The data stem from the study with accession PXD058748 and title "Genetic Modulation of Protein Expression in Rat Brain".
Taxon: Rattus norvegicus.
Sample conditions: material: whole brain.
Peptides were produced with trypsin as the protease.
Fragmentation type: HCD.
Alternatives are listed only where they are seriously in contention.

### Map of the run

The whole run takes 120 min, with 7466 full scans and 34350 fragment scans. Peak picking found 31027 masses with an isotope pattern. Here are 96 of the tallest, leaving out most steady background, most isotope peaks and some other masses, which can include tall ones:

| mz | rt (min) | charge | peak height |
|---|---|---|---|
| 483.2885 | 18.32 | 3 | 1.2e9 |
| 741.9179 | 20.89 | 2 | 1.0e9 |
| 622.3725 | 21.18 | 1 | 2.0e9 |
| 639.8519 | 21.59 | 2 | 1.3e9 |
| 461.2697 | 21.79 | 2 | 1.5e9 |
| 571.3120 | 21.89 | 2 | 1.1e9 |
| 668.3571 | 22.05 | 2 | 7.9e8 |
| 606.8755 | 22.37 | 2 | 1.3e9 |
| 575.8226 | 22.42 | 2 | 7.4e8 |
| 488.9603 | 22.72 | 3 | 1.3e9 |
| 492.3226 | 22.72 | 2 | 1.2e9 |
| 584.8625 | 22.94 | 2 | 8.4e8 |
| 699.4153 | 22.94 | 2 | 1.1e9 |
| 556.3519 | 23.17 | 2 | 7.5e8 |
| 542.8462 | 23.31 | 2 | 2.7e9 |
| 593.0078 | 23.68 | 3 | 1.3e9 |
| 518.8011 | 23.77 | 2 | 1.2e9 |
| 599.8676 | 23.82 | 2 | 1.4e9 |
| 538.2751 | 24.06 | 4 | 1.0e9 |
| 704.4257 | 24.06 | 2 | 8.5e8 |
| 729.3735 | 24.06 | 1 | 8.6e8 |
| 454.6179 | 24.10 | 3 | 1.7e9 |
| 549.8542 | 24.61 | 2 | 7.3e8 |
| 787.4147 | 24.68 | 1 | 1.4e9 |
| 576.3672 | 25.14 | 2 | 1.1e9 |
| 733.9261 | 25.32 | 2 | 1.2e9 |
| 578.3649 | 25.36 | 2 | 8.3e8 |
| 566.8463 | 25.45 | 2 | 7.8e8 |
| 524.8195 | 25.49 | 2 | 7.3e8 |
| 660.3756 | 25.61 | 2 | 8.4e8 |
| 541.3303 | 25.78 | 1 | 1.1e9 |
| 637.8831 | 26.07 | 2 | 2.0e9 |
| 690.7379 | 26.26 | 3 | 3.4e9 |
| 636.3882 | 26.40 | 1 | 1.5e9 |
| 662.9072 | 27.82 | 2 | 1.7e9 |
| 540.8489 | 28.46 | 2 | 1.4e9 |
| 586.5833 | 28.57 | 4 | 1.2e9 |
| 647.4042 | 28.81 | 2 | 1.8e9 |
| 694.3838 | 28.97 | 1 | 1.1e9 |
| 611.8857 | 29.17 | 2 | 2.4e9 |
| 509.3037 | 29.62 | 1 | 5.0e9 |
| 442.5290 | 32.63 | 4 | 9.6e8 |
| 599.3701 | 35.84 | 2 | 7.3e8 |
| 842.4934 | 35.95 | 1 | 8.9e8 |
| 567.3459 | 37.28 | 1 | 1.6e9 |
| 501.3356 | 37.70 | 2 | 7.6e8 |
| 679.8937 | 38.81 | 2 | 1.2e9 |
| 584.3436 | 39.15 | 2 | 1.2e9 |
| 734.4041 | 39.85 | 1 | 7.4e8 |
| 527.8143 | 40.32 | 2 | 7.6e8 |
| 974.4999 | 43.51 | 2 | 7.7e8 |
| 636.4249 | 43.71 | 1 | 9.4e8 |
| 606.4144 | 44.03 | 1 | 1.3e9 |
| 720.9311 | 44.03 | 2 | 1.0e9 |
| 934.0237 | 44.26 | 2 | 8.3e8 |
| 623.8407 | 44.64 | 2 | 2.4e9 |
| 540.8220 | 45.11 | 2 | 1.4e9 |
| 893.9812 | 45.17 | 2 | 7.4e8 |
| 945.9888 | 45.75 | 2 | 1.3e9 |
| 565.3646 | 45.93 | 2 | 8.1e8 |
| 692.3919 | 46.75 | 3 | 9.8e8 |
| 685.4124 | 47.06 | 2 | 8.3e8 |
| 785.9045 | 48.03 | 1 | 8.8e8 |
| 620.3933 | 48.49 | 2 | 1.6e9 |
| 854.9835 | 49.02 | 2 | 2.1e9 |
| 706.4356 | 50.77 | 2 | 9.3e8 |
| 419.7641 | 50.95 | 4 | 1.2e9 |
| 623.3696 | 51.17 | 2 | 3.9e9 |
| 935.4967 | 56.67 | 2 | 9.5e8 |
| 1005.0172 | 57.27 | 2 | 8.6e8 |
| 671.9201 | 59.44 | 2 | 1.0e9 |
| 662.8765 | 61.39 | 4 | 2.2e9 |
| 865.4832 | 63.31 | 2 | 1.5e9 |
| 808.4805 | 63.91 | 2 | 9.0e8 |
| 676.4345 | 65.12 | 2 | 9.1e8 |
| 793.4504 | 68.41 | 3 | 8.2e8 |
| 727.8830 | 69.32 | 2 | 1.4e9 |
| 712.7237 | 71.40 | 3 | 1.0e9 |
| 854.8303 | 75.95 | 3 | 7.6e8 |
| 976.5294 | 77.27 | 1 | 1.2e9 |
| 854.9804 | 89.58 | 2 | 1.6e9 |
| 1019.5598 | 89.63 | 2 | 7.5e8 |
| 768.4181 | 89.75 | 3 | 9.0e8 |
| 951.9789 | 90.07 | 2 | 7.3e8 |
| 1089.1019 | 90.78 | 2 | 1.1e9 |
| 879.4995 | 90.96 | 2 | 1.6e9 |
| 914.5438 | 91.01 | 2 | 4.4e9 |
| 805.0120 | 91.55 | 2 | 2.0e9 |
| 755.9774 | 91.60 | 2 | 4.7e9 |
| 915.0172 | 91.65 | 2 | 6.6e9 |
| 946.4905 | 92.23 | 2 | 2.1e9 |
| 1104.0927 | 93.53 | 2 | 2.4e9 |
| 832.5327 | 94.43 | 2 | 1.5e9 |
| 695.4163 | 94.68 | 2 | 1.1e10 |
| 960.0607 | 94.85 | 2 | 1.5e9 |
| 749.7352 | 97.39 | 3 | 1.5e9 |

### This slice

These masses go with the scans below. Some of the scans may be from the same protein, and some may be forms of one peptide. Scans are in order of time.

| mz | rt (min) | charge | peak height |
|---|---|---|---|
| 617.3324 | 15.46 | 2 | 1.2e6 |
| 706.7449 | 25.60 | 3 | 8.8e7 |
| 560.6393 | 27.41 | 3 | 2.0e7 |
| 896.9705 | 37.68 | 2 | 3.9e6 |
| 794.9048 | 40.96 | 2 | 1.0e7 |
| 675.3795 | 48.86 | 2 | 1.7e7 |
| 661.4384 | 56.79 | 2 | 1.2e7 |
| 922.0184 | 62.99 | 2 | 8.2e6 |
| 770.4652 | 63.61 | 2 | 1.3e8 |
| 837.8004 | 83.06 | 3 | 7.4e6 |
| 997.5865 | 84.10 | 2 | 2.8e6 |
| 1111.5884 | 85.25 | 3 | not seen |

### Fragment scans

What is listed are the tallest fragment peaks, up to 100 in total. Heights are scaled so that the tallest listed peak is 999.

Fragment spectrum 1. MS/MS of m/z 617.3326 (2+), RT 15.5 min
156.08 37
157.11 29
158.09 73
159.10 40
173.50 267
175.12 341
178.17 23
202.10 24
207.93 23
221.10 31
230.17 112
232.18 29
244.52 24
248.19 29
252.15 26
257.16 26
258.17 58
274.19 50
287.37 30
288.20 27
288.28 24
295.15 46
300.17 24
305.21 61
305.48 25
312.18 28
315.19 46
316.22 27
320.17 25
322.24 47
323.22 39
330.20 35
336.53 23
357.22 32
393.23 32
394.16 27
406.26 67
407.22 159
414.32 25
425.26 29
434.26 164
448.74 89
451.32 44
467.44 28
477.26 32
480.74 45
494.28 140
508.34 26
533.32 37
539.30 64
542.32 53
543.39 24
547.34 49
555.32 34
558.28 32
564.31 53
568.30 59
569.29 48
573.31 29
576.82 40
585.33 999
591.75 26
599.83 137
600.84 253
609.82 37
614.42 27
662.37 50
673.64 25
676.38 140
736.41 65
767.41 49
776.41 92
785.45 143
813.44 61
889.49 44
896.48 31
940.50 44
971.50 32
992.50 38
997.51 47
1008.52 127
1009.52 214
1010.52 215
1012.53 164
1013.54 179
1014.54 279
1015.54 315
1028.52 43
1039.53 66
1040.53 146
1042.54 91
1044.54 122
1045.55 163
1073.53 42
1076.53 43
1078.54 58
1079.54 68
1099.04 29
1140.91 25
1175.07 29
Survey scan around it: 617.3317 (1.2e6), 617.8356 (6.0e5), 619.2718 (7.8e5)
Candidate: [+304.2071]-ELEHM[+15.9949]VR [95%]
Peak annotations:
m/z 585.33: p-CH4SO++
m/z 175.12: y1
m/z 434.26: b1
m/z 407.22: b4++
m/z 785.45: a4
m/z 676.38: b3
m/z 494.28: y4-CH4SO
m/z 158.09: y1-NH3
m/z 406.26: a1
m/z 736.41: y6-CH4SO
m/z 305.21: cleaved tag
m/z 813.44: b4
m/z 274.19: y2
m/z 547.34: b2
m/z 480.74: b5++
m/z 357.22: y3-CH4SO
m/z 558.28: y4
m/z 896.48: b5-CH4SO
m/z 157.11: y1-H2O
m/z 257.16: y2-NH3

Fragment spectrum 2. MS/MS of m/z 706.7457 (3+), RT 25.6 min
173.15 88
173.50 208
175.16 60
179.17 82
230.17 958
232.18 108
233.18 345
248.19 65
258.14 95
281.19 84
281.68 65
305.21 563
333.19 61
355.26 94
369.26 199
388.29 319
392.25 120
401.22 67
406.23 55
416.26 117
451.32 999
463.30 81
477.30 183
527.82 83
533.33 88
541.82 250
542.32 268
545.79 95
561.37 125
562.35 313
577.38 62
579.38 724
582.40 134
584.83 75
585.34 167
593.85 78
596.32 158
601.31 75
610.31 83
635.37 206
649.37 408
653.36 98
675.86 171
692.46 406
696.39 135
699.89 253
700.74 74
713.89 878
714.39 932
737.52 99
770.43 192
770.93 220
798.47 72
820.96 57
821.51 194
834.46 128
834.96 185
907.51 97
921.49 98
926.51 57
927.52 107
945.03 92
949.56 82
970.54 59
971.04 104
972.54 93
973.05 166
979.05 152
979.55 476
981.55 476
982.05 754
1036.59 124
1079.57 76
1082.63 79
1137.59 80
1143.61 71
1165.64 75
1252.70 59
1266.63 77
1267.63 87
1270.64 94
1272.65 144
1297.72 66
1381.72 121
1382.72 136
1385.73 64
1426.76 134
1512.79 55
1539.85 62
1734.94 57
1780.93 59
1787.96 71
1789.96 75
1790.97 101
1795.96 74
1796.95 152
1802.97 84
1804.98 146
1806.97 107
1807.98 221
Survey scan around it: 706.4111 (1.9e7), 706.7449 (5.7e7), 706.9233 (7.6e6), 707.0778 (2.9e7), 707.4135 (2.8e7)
Candidate: [+304.2071]-K[+304.2071]SEESQEIQK[+304.2071] [99%]
Peak annotations:
m/z 451.32: y1
m/z 714.39: b7++ iso1
m/z 713.89: b7++
m/z 579.38: y2
m/z 305.21: cleaved tag
m/z 649.37: b6++
m/z 692.46: y3
m/z 562.35: y2-NH3
m/z 542.32: b4++ iso1
m/z 541.82: b4++
m/z 770.93: b8++ iso1
m/z 369.26: b1++
m/z 821.51: y4
m/z 770.43: b8++
m/z 834.96: b9++ iso1
m/z 477.30: b3++
m/z 585.34: b5++
m/z 1382.72: y9 iso1
m/z 1426.76: b7
m/z 834.46: b9++
m/z 561.37: y2-H2O
m/z 1036.59: y6
m/z 1381.72: y9
m/z 737.52: b1
m/z 949.56: y5
m/z 1082.63: b4
m/z 1165.64: y7
m/z 700.74: p-H2O+++
m/z 1297.72: b6
m/z 281.68: y2-NH3++
m/z 1539.85: b8

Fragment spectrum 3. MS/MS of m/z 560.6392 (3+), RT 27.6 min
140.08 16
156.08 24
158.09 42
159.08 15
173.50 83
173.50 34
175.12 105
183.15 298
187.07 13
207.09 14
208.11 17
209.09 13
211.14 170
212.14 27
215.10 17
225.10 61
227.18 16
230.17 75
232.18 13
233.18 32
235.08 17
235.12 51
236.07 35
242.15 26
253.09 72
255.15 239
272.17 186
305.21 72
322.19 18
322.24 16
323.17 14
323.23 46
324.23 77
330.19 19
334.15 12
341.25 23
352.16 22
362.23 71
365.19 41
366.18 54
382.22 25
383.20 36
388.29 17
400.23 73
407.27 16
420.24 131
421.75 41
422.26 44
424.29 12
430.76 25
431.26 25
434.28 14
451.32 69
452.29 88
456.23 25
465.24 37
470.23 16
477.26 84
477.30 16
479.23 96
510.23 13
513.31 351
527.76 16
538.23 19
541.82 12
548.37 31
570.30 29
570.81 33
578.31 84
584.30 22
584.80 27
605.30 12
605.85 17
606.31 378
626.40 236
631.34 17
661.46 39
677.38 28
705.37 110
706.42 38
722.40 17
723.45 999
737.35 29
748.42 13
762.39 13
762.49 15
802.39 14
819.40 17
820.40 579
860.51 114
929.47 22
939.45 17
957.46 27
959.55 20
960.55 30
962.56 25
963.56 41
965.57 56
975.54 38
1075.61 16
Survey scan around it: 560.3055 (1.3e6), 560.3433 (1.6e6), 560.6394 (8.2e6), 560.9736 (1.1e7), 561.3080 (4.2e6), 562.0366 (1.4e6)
Candidate: [+304.2071]-DGEVDHPIIQPR [99%]
Peak annotations:
m/z 723.45: y6
m/z 820.40: b5
m/z 606.31: b3
m/z 513.31: y4
m/z 183.15: int. PI-CO
m/z 255.15: y2-NH3
m/z 626.40: y5
m/z 272.17: y2
m/z 211.14: int. PI
m/z 420.24: b1
m/z 860.51: y7
m/z 705.37: b4
m/z 175.12: y1
m/z 479.23: b6++
m/z 452.29: int. PIIQ
m/z 477.26: b2
m/z 578.31: a3
m/z 324.23: int. PII
m/z 400.23: y3
m/z 253.09: int. DH
m/z 305.21: cleaved tag
m/z 362.23: y6++
m/z 225.10: int. DH-CO
m/z 235.12: int. HP
m/z 158.09: y1-NH3
m/z 975.54: y8
m/z 706.42: y6-NH3
m/z 383.20: y3-NH3
m/z 677.38: a4
m/z 957.46: b6
m/z 584.80: b8++ iso1
m/z 242.15: int. IQ
m/z 382.22: y3-H2O
m/z 430.76: y7++
m/z 431.26: y7++ iso1
m/z 929.47: a6
m/z 352.16: int. VDH
m/z 584.30: b8++
m/z 215.10: int. VD
m/z 939.45: b6-H2O
m/z 227.18: int. II
m/z 527.76: b7++
m/z 470.23: b6-H2O++
m/z 159.08: int. GE-CO
m/z 802.39: b5-H2O
m/z 187.07: int. GE

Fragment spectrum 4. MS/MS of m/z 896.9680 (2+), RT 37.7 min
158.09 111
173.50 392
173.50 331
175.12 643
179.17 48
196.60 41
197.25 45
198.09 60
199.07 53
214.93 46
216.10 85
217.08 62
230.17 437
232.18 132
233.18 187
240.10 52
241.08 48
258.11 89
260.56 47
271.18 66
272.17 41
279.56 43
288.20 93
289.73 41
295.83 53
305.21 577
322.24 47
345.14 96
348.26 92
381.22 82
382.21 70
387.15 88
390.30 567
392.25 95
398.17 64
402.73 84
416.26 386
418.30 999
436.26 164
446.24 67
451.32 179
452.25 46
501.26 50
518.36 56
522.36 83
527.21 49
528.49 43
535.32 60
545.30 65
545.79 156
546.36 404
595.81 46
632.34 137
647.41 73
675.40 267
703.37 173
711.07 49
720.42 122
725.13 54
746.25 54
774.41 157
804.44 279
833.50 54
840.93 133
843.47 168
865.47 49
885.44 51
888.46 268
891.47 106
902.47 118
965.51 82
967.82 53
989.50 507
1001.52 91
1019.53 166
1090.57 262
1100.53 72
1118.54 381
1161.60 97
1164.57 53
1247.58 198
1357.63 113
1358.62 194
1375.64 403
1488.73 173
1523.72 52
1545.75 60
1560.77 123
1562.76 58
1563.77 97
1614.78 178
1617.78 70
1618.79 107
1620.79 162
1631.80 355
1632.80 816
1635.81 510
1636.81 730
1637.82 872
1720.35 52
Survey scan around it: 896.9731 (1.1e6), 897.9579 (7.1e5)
Candidate: [+304.2071]-LQEESQAASEQLR [99%]
Peak annotations:
m/z 418.30: b1
m/z 175.12: y1
m/z 305.21: cleaved tag
m/z 390.30: a1
m/z 989.50: y9
m/z 546.36: b2
m/z 1375.64: y12
m/z 416.26: y3
m/z 1118.54: y10
m/z 804.44: b4
m/z 888.46: p-NH3++
m/z 675.40: b3
m/z 1090.57: b7
m/z 1247.58: y11
m/z 1358.62: y12-NH3
m/z 703.37: y6
m/z 1019.53: b6
m/z 774.41: y7
m/z 632.34: y5
m/z 902.47: y8
m/z 1357.63: y12-H2O
m/z 158.09: y1-NH3
m/z 891.47: b5
m/z 1161.60: b8
m/z 345.14: int. ESQ
m/z 288.20: y2
m/z 1001.52: b6-H2O
m/z 258.11: int. QE
m/z 387.15: int. QEE
m/z 216.10: int. SQ
m/z 647.41: a3
m/z 1100.53: y10-H2O
m/z 271.18: y2-NH3
m/z 545.30: y4
m/z 217.08: int. ES
m/z 198.09: int. SQ-H2O
m/z 518.36: a2
m/z 199.07: int. ES-H2O
m/z 240.10: int. QE-H2O
m/z 885.44: y8-NH3

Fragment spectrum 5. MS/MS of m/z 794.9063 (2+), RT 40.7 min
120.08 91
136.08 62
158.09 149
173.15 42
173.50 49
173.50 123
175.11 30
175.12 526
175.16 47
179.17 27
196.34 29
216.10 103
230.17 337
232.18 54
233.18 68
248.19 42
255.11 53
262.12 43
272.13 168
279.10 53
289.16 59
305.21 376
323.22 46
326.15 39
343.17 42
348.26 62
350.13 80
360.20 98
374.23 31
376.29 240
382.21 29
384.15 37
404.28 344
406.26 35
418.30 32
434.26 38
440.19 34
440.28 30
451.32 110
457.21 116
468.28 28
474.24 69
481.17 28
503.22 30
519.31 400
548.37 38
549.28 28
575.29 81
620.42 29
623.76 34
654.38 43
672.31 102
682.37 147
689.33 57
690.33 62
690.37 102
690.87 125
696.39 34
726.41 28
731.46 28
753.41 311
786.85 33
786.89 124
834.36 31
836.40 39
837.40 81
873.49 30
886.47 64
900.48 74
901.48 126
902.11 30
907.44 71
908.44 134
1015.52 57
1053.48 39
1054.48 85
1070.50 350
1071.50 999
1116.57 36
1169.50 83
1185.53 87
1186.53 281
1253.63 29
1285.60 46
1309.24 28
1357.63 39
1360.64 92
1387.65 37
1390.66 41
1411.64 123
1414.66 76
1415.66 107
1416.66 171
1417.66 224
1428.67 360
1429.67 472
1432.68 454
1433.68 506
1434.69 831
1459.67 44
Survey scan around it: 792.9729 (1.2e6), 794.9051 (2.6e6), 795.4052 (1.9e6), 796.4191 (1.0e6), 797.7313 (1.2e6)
Candidate: [+304.2071]-VDYAFNTNANR [99%]
Peak annotations:
m/z 175.12: y1
m/z 519.31: b2
m/z 305.21: cleaved tag
m/z 1070.50: y9
m/z 404.28: b1
m/z 753.41: b4
m/z 376.29: a1
m/z 272.13: y2-NH3
m/z 158.09: y1-NH3
m/z 682.37: b3
m/z 457.21: y4-NH3
m/z 672.31: y6-NH3
m/z 360.20: y3
m/z 120.08: imm. F
m/z 1185.53: y10
m/z 575.29: y5
m/z 350.13: int. DYA
m/z 900.48: b5
m/z 907.44: y8
m/z 474.24: y4
m/z 136.08: imm. Y
m/z 289.16: y2
m/z 689.33: y6
m/z 654.38: a3
m/z 343.17: y3-NH3
m/z 1053.48: y9-NH3
m/z 836.40: y7

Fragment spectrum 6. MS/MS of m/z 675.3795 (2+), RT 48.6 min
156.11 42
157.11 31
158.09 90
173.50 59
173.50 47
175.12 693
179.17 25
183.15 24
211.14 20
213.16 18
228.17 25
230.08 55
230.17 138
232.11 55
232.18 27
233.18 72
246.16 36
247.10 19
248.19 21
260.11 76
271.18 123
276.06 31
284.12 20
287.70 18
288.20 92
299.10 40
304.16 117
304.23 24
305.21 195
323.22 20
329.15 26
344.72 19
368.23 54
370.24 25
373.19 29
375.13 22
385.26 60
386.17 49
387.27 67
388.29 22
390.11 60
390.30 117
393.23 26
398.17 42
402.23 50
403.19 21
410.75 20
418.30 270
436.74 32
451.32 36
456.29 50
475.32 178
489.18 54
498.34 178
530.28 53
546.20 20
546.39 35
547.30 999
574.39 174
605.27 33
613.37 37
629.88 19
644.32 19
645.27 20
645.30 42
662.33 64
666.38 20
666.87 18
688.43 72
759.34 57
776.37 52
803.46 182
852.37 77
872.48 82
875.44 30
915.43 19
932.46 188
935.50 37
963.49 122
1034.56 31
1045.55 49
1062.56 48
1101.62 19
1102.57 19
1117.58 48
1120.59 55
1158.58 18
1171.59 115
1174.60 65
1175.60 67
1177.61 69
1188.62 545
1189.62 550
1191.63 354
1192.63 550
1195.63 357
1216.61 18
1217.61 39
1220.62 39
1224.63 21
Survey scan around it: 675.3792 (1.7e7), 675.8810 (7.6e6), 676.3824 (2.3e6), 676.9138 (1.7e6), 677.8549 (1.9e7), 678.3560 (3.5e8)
Candidate: [+304.2071]-LGVNDC[+57.0215]VLR [99%]
Peak annotations:
m/z 547.30: y4
m/z 175.12: y1
m/z 418.30: b1
m/z 305.21: cleaved tag
m/z 932.46: y8
m/z 803.46: b5
m/z 475.32: b2
m/z 574.39: b3
m/z 271.18: y2-NH3
m/z 963.49: b6
m/z 390.30: a1
m/z 288.20: y2
m/z 158.09: y1-NH3
m/z 260.11: int. C[+57.0215]V
m/z 688.43: b4
m/z 387.27: y3
m/z 662.33: y5
m/z 390.11: int. NDC[+57.0215]
m/z 759.34: y6-NH3
m/z 230.08: int. ND
m/z 232.11: int. C[+57.0215]V-CO
m/z 489.18: int. VNDC[+57.0215]
m/z 530.28: y4-NH3
m/z 776.37: y6
m/z 386.17: int. GVND
m/z 1062.56: b7
m/z 645.30: y5-NH3
m/z 935.50: a6
m/z 546.39: a3
m/z 276.06: int. DC[+57.0215]
m/z 1034.56: a7
m/z 157.11: y1-H2O
m/z 875.44: y7
m/z 373.19: int. C[+57.0215]VL
m/z 329.15: int. VND
m/z 370.24: y3-NH3
m/z 375.13: int. DC[+57.0215]V
m/z 666.38: p-H2O++
m/z 915.43: y8-NH3
m/z 644.32: y5-H2O
m/z 666.87: p-NH3++
m/z 213.16: int. VL

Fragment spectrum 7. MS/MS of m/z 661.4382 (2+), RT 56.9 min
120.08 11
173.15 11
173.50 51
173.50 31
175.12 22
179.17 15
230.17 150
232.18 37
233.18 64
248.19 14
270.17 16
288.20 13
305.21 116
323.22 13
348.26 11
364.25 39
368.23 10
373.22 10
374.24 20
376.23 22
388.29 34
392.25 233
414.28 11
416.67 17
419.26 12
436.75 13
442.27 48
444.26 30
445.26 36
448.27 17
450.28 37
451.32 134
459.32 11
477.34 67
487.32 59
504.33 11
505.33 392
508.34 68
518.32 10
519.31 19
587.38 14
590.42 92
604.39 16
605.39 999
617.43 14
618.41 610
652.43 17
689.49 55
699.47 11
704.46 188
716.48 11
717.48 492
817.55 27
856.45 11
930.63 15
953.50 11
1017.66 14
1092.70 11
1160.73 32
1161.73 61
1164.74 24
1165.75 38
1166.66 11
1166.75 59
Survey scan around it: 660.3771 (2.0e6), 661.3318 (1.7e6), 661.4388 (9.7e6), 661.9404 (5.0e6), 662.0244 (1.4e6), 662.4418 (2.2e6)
Candidate: [+304.2071]-SILVPGK[+304.2071] [80%]; or [+304.2071]-SLIVPGK[+304.2071] [20%]
Mass alone cannot separate the I and L versions.
Peak annotations (first sequence):
m/z 605.39: y3
m/z 618.41: b3
m/z 717.48: b4
m/z 505.33: b2
m/z 392.25: b1
m/z 704.46: y4
m/z 451.32: y1
m/z 305.21: cleaved tag
m/z 590.42: a3
m/z 508.34: y2
m/z 477.34: a2
m/z 487.32: b2-H2O
m/z 689.49: a4
m/z 364.25: a1
m/z 817.55: y5
m/z 652.43: p-H2O++
m/z 930.63: y6
m/z 587.38: y3-H2O
m/z 699.47: b4-H2O

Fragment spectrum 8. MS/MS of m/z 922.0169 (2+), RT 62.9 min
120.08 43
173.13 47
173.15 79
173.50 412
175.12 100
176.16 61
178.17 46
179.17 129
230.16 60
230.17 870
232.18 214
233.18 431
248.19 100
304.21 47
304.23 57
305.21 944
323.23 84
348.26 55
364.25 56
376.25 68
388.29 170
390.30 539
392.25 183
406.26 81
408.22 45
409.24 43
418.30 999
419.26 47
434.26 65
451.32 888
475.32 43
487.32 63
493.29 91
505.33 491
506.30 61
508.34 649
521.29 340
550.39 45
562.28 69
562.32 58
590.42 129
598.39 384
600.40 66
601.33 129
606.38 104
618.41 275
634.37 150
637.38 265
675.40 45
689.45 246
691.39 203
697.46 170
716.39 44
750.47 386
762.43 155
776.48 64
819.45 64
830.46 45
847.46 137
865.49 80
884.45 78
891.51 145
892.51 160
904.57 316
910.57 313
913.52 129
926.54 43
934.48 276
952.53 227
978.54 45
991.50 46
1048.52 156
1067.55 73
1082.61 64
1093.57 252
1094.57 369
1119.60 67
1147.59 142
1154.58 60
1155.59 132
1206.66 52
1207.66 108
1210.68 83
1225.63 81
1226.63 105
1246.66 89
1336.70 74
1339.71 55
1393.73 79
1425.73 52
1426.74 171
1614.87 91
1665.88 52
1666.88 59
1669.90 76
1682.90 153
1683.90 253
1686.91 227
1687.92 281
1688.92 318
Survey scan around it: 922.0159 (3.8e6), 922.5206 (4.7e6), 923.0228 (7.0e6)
Candidate: [+304.2071]-ISLASDSDLEGK[+304.2071] [99%]
Peak annotations:
m/z 418.30: b1
m/z 305.21: cleaved tag
m/z 451.32: y1
m/z 508.34: y2
m/z 390.30: a1
m/z 505.33: b2
m/z 750.47: y4
m/z 618.41: b3
m/z 637.38: y3
m/z 1093.57: b8
m/z 689.45: b4
m/z 952.53: y6
m/z 892.51: b6 iso1
m/z 891.51: b6
m/z 590.42: a3
m/z 1226.63: y9 iso1
m/z 1225.63: y9
m/z 865.49: y5
m/z 1067.55: y7
m/z 600.40: b3-H2O
m/z 776.48: b5
m/z 487.32: b2-H2O
m/z 1154.58: y8
m/z 1206.66: b9
m/z 1425.73: y11
m/z 978.54: b7

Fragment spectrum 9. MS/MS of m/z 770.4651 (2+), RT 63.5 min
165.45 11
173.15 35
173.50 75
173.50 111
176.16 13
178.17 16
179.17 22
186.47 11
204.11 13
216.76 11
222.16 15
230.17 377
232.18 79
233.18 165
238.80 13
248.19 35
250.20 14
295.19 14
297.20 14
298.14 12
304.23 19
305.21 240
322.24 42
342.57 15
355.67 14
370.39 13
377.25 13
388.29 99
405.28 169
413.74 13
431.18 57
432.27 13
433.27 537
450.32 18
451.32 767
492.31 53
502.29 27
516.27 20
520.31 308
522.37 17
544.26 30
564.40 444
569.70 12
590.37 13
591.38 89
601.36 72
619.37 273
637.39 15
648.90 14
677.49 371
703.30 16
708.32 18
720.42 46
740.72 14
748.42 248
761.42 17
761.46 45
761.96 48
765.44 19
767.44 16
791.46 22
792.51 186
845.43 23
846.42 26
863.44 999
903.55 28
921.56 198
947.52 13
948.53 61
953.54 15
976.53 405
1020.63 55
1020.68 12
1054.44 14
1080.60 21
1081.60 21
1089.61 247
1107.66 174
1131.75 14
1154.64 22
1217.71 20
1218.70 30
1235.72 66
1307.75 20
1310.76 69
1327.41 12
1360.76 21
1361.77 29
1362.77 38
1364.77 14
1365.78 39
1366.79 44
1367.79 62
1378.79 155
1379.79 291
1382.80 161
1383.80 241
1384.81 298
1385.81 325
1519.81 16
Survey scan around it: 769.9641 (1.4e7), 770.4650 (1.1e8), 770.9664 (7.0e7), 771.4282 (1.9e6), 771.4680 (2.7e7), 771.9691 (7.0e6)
Candidate: [+304.2071]-QSVEDILK[+304.2071] [99%]
Peak annotations:
m/z 863.44: b5
m/z 451.32: y1
m/z 433.27: b1
m/z 564.40: y2
m/z 976.53: b6
m/z 677.49: y3
m/z 520.31: b2
m/z 619.37: b3
m/z 748.42: b4
m/z 1089.61: b7
m/z 305.21: cleaved tag
m/z 921.56: y5
m/z 792.51: y4
m/z 1107.66: y7
m/z 405.28: a1
m/z 591.38: a3
m/z 601.36: b3-H2O
m/z 948.53: a6
m/z 431.18: int. SVED
m/z 1020.63: y6
m/z 492.31: a2
m/z 761.96: p-NH3++
m/z 720.42: a4
m/z 761.46: p-H2O++
m/z 903.55: y5-H2O
m/z 502.29: b2-H2O
m/z 846.42: b5-NH3
m/z 845.43: b5-H2O

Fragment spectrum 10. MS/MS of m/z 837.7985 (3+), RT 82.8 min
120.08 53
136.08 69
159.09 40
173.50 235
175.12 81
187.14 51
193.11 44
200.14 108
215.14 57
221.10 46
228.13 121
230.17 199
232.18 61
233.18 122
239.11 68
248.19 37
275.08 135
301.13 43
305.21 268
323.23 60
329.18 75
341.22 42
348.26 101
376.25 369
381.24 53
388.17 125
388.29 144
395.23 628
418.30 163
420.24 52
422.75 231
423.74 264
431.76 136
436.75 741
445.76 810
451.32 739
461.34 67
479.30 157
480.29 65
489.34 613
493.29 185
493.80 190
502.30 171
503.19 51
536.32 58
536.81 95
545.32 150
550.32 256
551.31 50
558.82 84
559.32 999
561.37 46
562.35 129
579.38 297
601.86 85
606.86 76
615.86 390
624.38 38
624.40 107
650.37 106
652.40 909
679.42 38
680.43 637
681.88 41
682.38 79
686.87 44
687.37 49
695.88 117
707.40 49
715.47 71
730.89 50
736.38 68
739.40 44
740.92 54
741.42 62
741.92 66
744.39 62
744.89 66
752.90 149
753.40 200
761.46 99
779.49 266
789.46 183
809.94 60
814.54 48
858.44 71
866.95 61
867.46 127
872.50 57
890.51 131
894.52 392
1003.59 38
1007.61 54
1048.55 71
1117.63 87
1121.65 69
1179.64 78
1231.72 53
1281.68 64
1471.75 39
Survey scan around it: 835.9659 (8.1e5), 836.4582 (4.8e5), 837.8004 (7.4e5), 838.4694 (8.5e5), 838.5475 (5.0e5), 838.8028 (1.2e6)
Candidate: [+304.2071]-AIYHTLNLC[+57.0215]NIDVTQK[+304.2071] [99%]
Peak annotations:
m/z 559.32: b7++
m/z 652.40: b3
m/z 445.76: b5++
m/z 436.75: b5-H2O++
m/z 451.32: y1
m/z 680.43: y3
m/z 395.23: b4++
m/z 489.34: b2
m/z 894.52: y5
m/z 615.86: b8++
m/z 376.25: b1
m/z 579.38: y2
m/z 305.21: cleaved tag
m/z 779.49: y4
m/z 550.32: b7-H2O++
m/z 753.40: b10++ iso1
m/z 493.80: b6-H2O++ iso1
m/z 493.29: b6-H2O++
m/z 789.46: b4
m/z 502.30: b6++
m/z 752.90: b10++
m/z 275.08: int. C[+57.0215]N
m/z 890.51: b5
m/z 562.35: y2-NH3
m/z 388.17: int. NLC[+57.0215]
m/z 228.13: int. LN
m/z 695.88: b9++
m/z 200.14: int. LN-CO
m/z 624.40: a3
m/z 348.26: a1
m/z 761.46: a4
m/z 1117.63: b7
m/z 606.86: b8-H2O++
m/z 329.18: int. TLN
m/z 858.44: b12-NH3++
m/z 136.08: imm. Y
m/z 1121.65: y7
m/z 239.11: int. HT
m/z 461.34: a2
m/z 744.89: b10-NH3++ iso1
m/z 1281.68: y8
m/z 744.39: b10-NH3++
m/z 866.95: b12++
m/z 872.50: b5-H2O
m/z 215.14: int. TL
m/z 1007.61: y6
m/z 187.14: int. TL-CO
m/z 503.19: int. C[+57.0215]NID
m/z 687.37: b9-NH3++
m/z 561.37: y2-H2O
m/z 221.10: int. HT-H2O
m/z 686.87: b9-H2O++
m/z 301.13: int. YH
m/z 341.22: int. LNL
m/z 1003.59: b6

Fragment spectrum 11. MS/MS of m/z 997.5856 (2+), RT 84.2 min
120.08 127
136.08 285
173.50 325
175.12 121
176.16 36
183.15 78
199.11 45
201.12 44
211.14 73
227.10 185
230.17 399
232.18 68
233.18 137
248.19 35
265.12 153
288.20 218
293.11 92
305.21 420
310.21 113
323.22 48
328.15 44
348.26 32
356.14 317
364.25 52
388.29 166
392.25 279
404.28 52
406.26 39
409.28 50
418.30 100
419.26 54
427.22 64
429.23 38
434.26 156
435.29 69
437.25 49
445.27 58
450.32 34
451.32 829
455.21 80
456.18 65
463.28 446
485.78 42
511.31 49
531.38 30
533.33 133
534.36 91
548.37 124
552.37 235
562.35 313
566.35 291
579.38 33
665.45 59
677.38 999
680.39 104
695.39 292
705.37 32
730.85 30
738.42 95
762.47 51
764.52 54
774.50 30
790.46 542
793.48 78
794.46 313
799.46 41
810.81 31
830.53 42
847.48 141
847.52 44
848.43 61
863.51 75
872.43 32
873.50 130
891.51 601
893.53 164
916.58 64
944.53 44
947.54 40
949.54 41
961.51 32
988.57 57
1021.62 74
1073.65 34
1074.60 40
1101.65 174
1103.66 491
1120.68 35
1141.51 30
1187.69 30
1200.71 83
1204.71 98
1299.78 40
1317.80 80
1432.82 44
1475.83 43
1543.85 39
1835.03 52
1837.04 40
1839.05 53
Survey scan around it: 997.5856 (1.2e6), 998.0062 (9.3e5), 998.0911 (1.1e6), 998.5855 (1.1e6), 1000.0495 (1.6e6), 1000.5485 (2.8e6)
Candidate: [+304.2071]-SAVDLTPIVVEDK[+304.2071] [99%]
Peak annotations:
m/z 677.38: b4
m/z 451.32: y1
m/z 891.51: b6
m/z 790.46: b5
m/z 1103.66: y7
m/z 463.28: b2
m/z 305.21: cleaved tag
m/z 562.35: b3
m/z 794.46: y4
m/z 695.39: y3
m/z 566.35: y2
m/z 392.25: b1
m/z 1101.65: b8
m/z 893.53: y5
m/z 873.50: b6-H2O
m/z 310.21: int. PIV
m/z 1204.71: y8
m/z 534.36: a3
m/z 1200.71: b9
m/z 1317.80: y9
m/z 183.15: int. PI-CO
m/z 863.51: a6
m/z 211.14: int. PI
m/z 435.29: a2
m/z 427.22: int. DLTP
m/z 445.27: b2-H2O
m/z 988.57: b7
m/z 364.25: a1
m/z 762.47: a5
m/z 409.28: int. PIVV
m/z 199.11: int. TP
m/z 1432.82: y10
m/z 1299.78: b10
m/z 1543.85: b12
m/z 429.23: int. VDLT
m/z 1073.65: a8
m/z 1187.69: y8-NH3

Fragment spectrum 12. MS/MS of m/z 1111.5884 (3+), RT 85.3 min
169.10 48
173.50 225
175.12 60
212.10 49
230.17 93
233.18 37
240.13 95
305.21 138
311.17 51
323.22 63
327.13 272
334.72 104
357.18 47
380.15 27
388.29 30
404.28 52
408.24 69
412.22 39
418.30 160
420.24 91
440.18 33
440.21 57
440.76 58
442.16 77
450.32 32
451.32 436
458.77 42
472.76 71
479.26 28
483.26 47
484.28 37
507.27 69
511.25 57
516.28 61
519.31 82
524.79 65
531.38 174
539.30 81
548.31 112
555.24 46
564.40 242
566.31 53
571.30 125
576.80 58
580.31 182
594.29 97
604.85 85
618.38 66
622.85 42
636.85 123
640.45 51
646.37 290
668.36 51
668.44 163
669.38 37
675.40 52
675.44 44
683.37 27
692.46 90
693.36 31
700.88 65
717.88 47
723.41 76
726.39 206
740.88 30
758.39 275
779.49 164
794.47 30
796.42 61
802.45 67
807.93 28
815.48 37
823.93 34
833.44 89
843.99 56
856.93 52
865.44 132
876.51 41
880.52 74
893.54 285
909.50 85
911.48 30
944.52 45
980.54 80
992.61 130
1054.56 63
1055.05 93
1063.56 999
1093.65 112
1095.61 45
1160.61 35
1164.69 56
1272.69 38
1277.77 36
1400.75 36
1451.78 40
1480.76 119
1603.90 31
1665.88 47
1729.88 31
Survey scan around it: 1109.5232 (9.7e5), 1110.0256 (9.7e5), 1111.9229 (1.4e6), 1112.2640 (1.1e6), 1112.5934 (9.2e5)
Candidate: [+304.2071]-LLHM[+15.9949]ESQLQDVDPGGDLATVNSQLK[+304.2071] [99%]
Peak annotations:
m/z 451.32: y1
m/z 893.54: y5
m/z 758.39: b10++
m/z 327.13: int. DPGG
m/z 564.40: y2
m/z 580.31: b7++
m/z 531.38: b2
m/z 779.49: y4
m/z 668.44: b3
m/z 418.30: b1
m/z 305.21: cleaved tag
m/z 865.44: b12++
m/z 992.61: y6
m/z 571.30: b7-H2O++
m/z 636.85: b8++
m/z 1093.65: y7
m/z 334.72: b3++
m/z 692.46: y3
m/z 909.50: y15++
m/z 880.52: b5-CH4SO
m/z 472.76: b5++
m/z 408.24: b4++
m/z 507.27: b6-H2O++
m/z 802.45: y13++
m/z 700.88: b9++
m/z 516.28: b6++
m/z 511.25: int. PGGDLA
m/z 440.21: int. PGGDL
m/z 1164.69: y8
m/z 856.93: b12-NH3++
m/z 640.45: a3
m/z 212.10: int. PGG
m/z 357.18: int. LQD
m/z 1665.88: b12-CH4SO
m/z 944.52: b5
m/z 1095.61: b7-CH4SO
m/z 675.44: y3-NH3
m/z 876.51: y5-NH3
m/z 1451.78: b10-CH4SO
m/z 1272.69: b8
m/z 815.48: b4
m/z 1277.77: y9
m/z 1400.75: b9
m/z 1603.90: y13
m/z 1729.88: b12
m/z 807.93: b11++

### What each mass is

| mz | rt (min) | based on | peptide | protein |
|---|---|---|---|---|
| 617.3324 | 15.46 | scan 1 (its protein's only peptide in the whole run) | [+304.2071]-ELEHM[+15.9949]VR | Dtd1 (rests on one peptide) |
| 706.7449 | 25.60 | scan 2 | [+304.2071]-K[+304.2071]SEESQEIQK[+304.2071] | Rock2 |
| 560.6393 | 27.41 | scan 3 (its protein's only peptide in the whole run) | [+304.2071]-DGEVDHPIIQPR | Cacna1c (rests on one peptide) |
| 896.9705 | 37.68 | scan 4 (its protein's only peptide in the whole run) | [+304.2071]-LQEESQAASEQLR | Sipa1l3 (rests on one peptide) |
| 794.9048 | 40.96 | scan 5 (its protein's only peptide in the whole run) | [+304.2071]-VDYAFNTNANR | Adgrl1 (rests on one peptide) |
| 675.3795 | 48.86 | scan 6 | [+304.2071]-LGVNDC[+57.0215]VLR | Dlg3 |
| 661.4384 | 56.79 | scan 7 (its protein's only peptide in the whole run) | [+304.2071]-SILVPGK[+304.2071] (I or L uncertain) | B4galnt1 (rests on one peptide) |
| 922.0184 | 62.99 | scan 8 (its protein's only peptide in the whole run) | [+304.2071]-ISLASDSDLEGK[+304.2071] | Clcn2 (rests on one peptide) |
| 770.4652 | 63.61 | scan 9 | [+304.2071]-QSVEDILK[+304.2071] | a variant or close relative of Pgm1 |
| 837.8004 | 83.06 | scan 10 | [+304.2071]-AIYHTLNLC[+57.0215]NIDVTQK[+304.2071] | Atp6v0a1 |
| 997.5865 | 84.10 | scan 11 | [+304.2071]-SAVDLTPIVVEDK[+304.2071] | Chd4 |
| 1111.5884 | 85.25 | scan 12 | [+304.2071]-LLHM[+15.9949]ESQLQDVDPGGDLATVNSQLK[+304.2071] | Sptbn4 |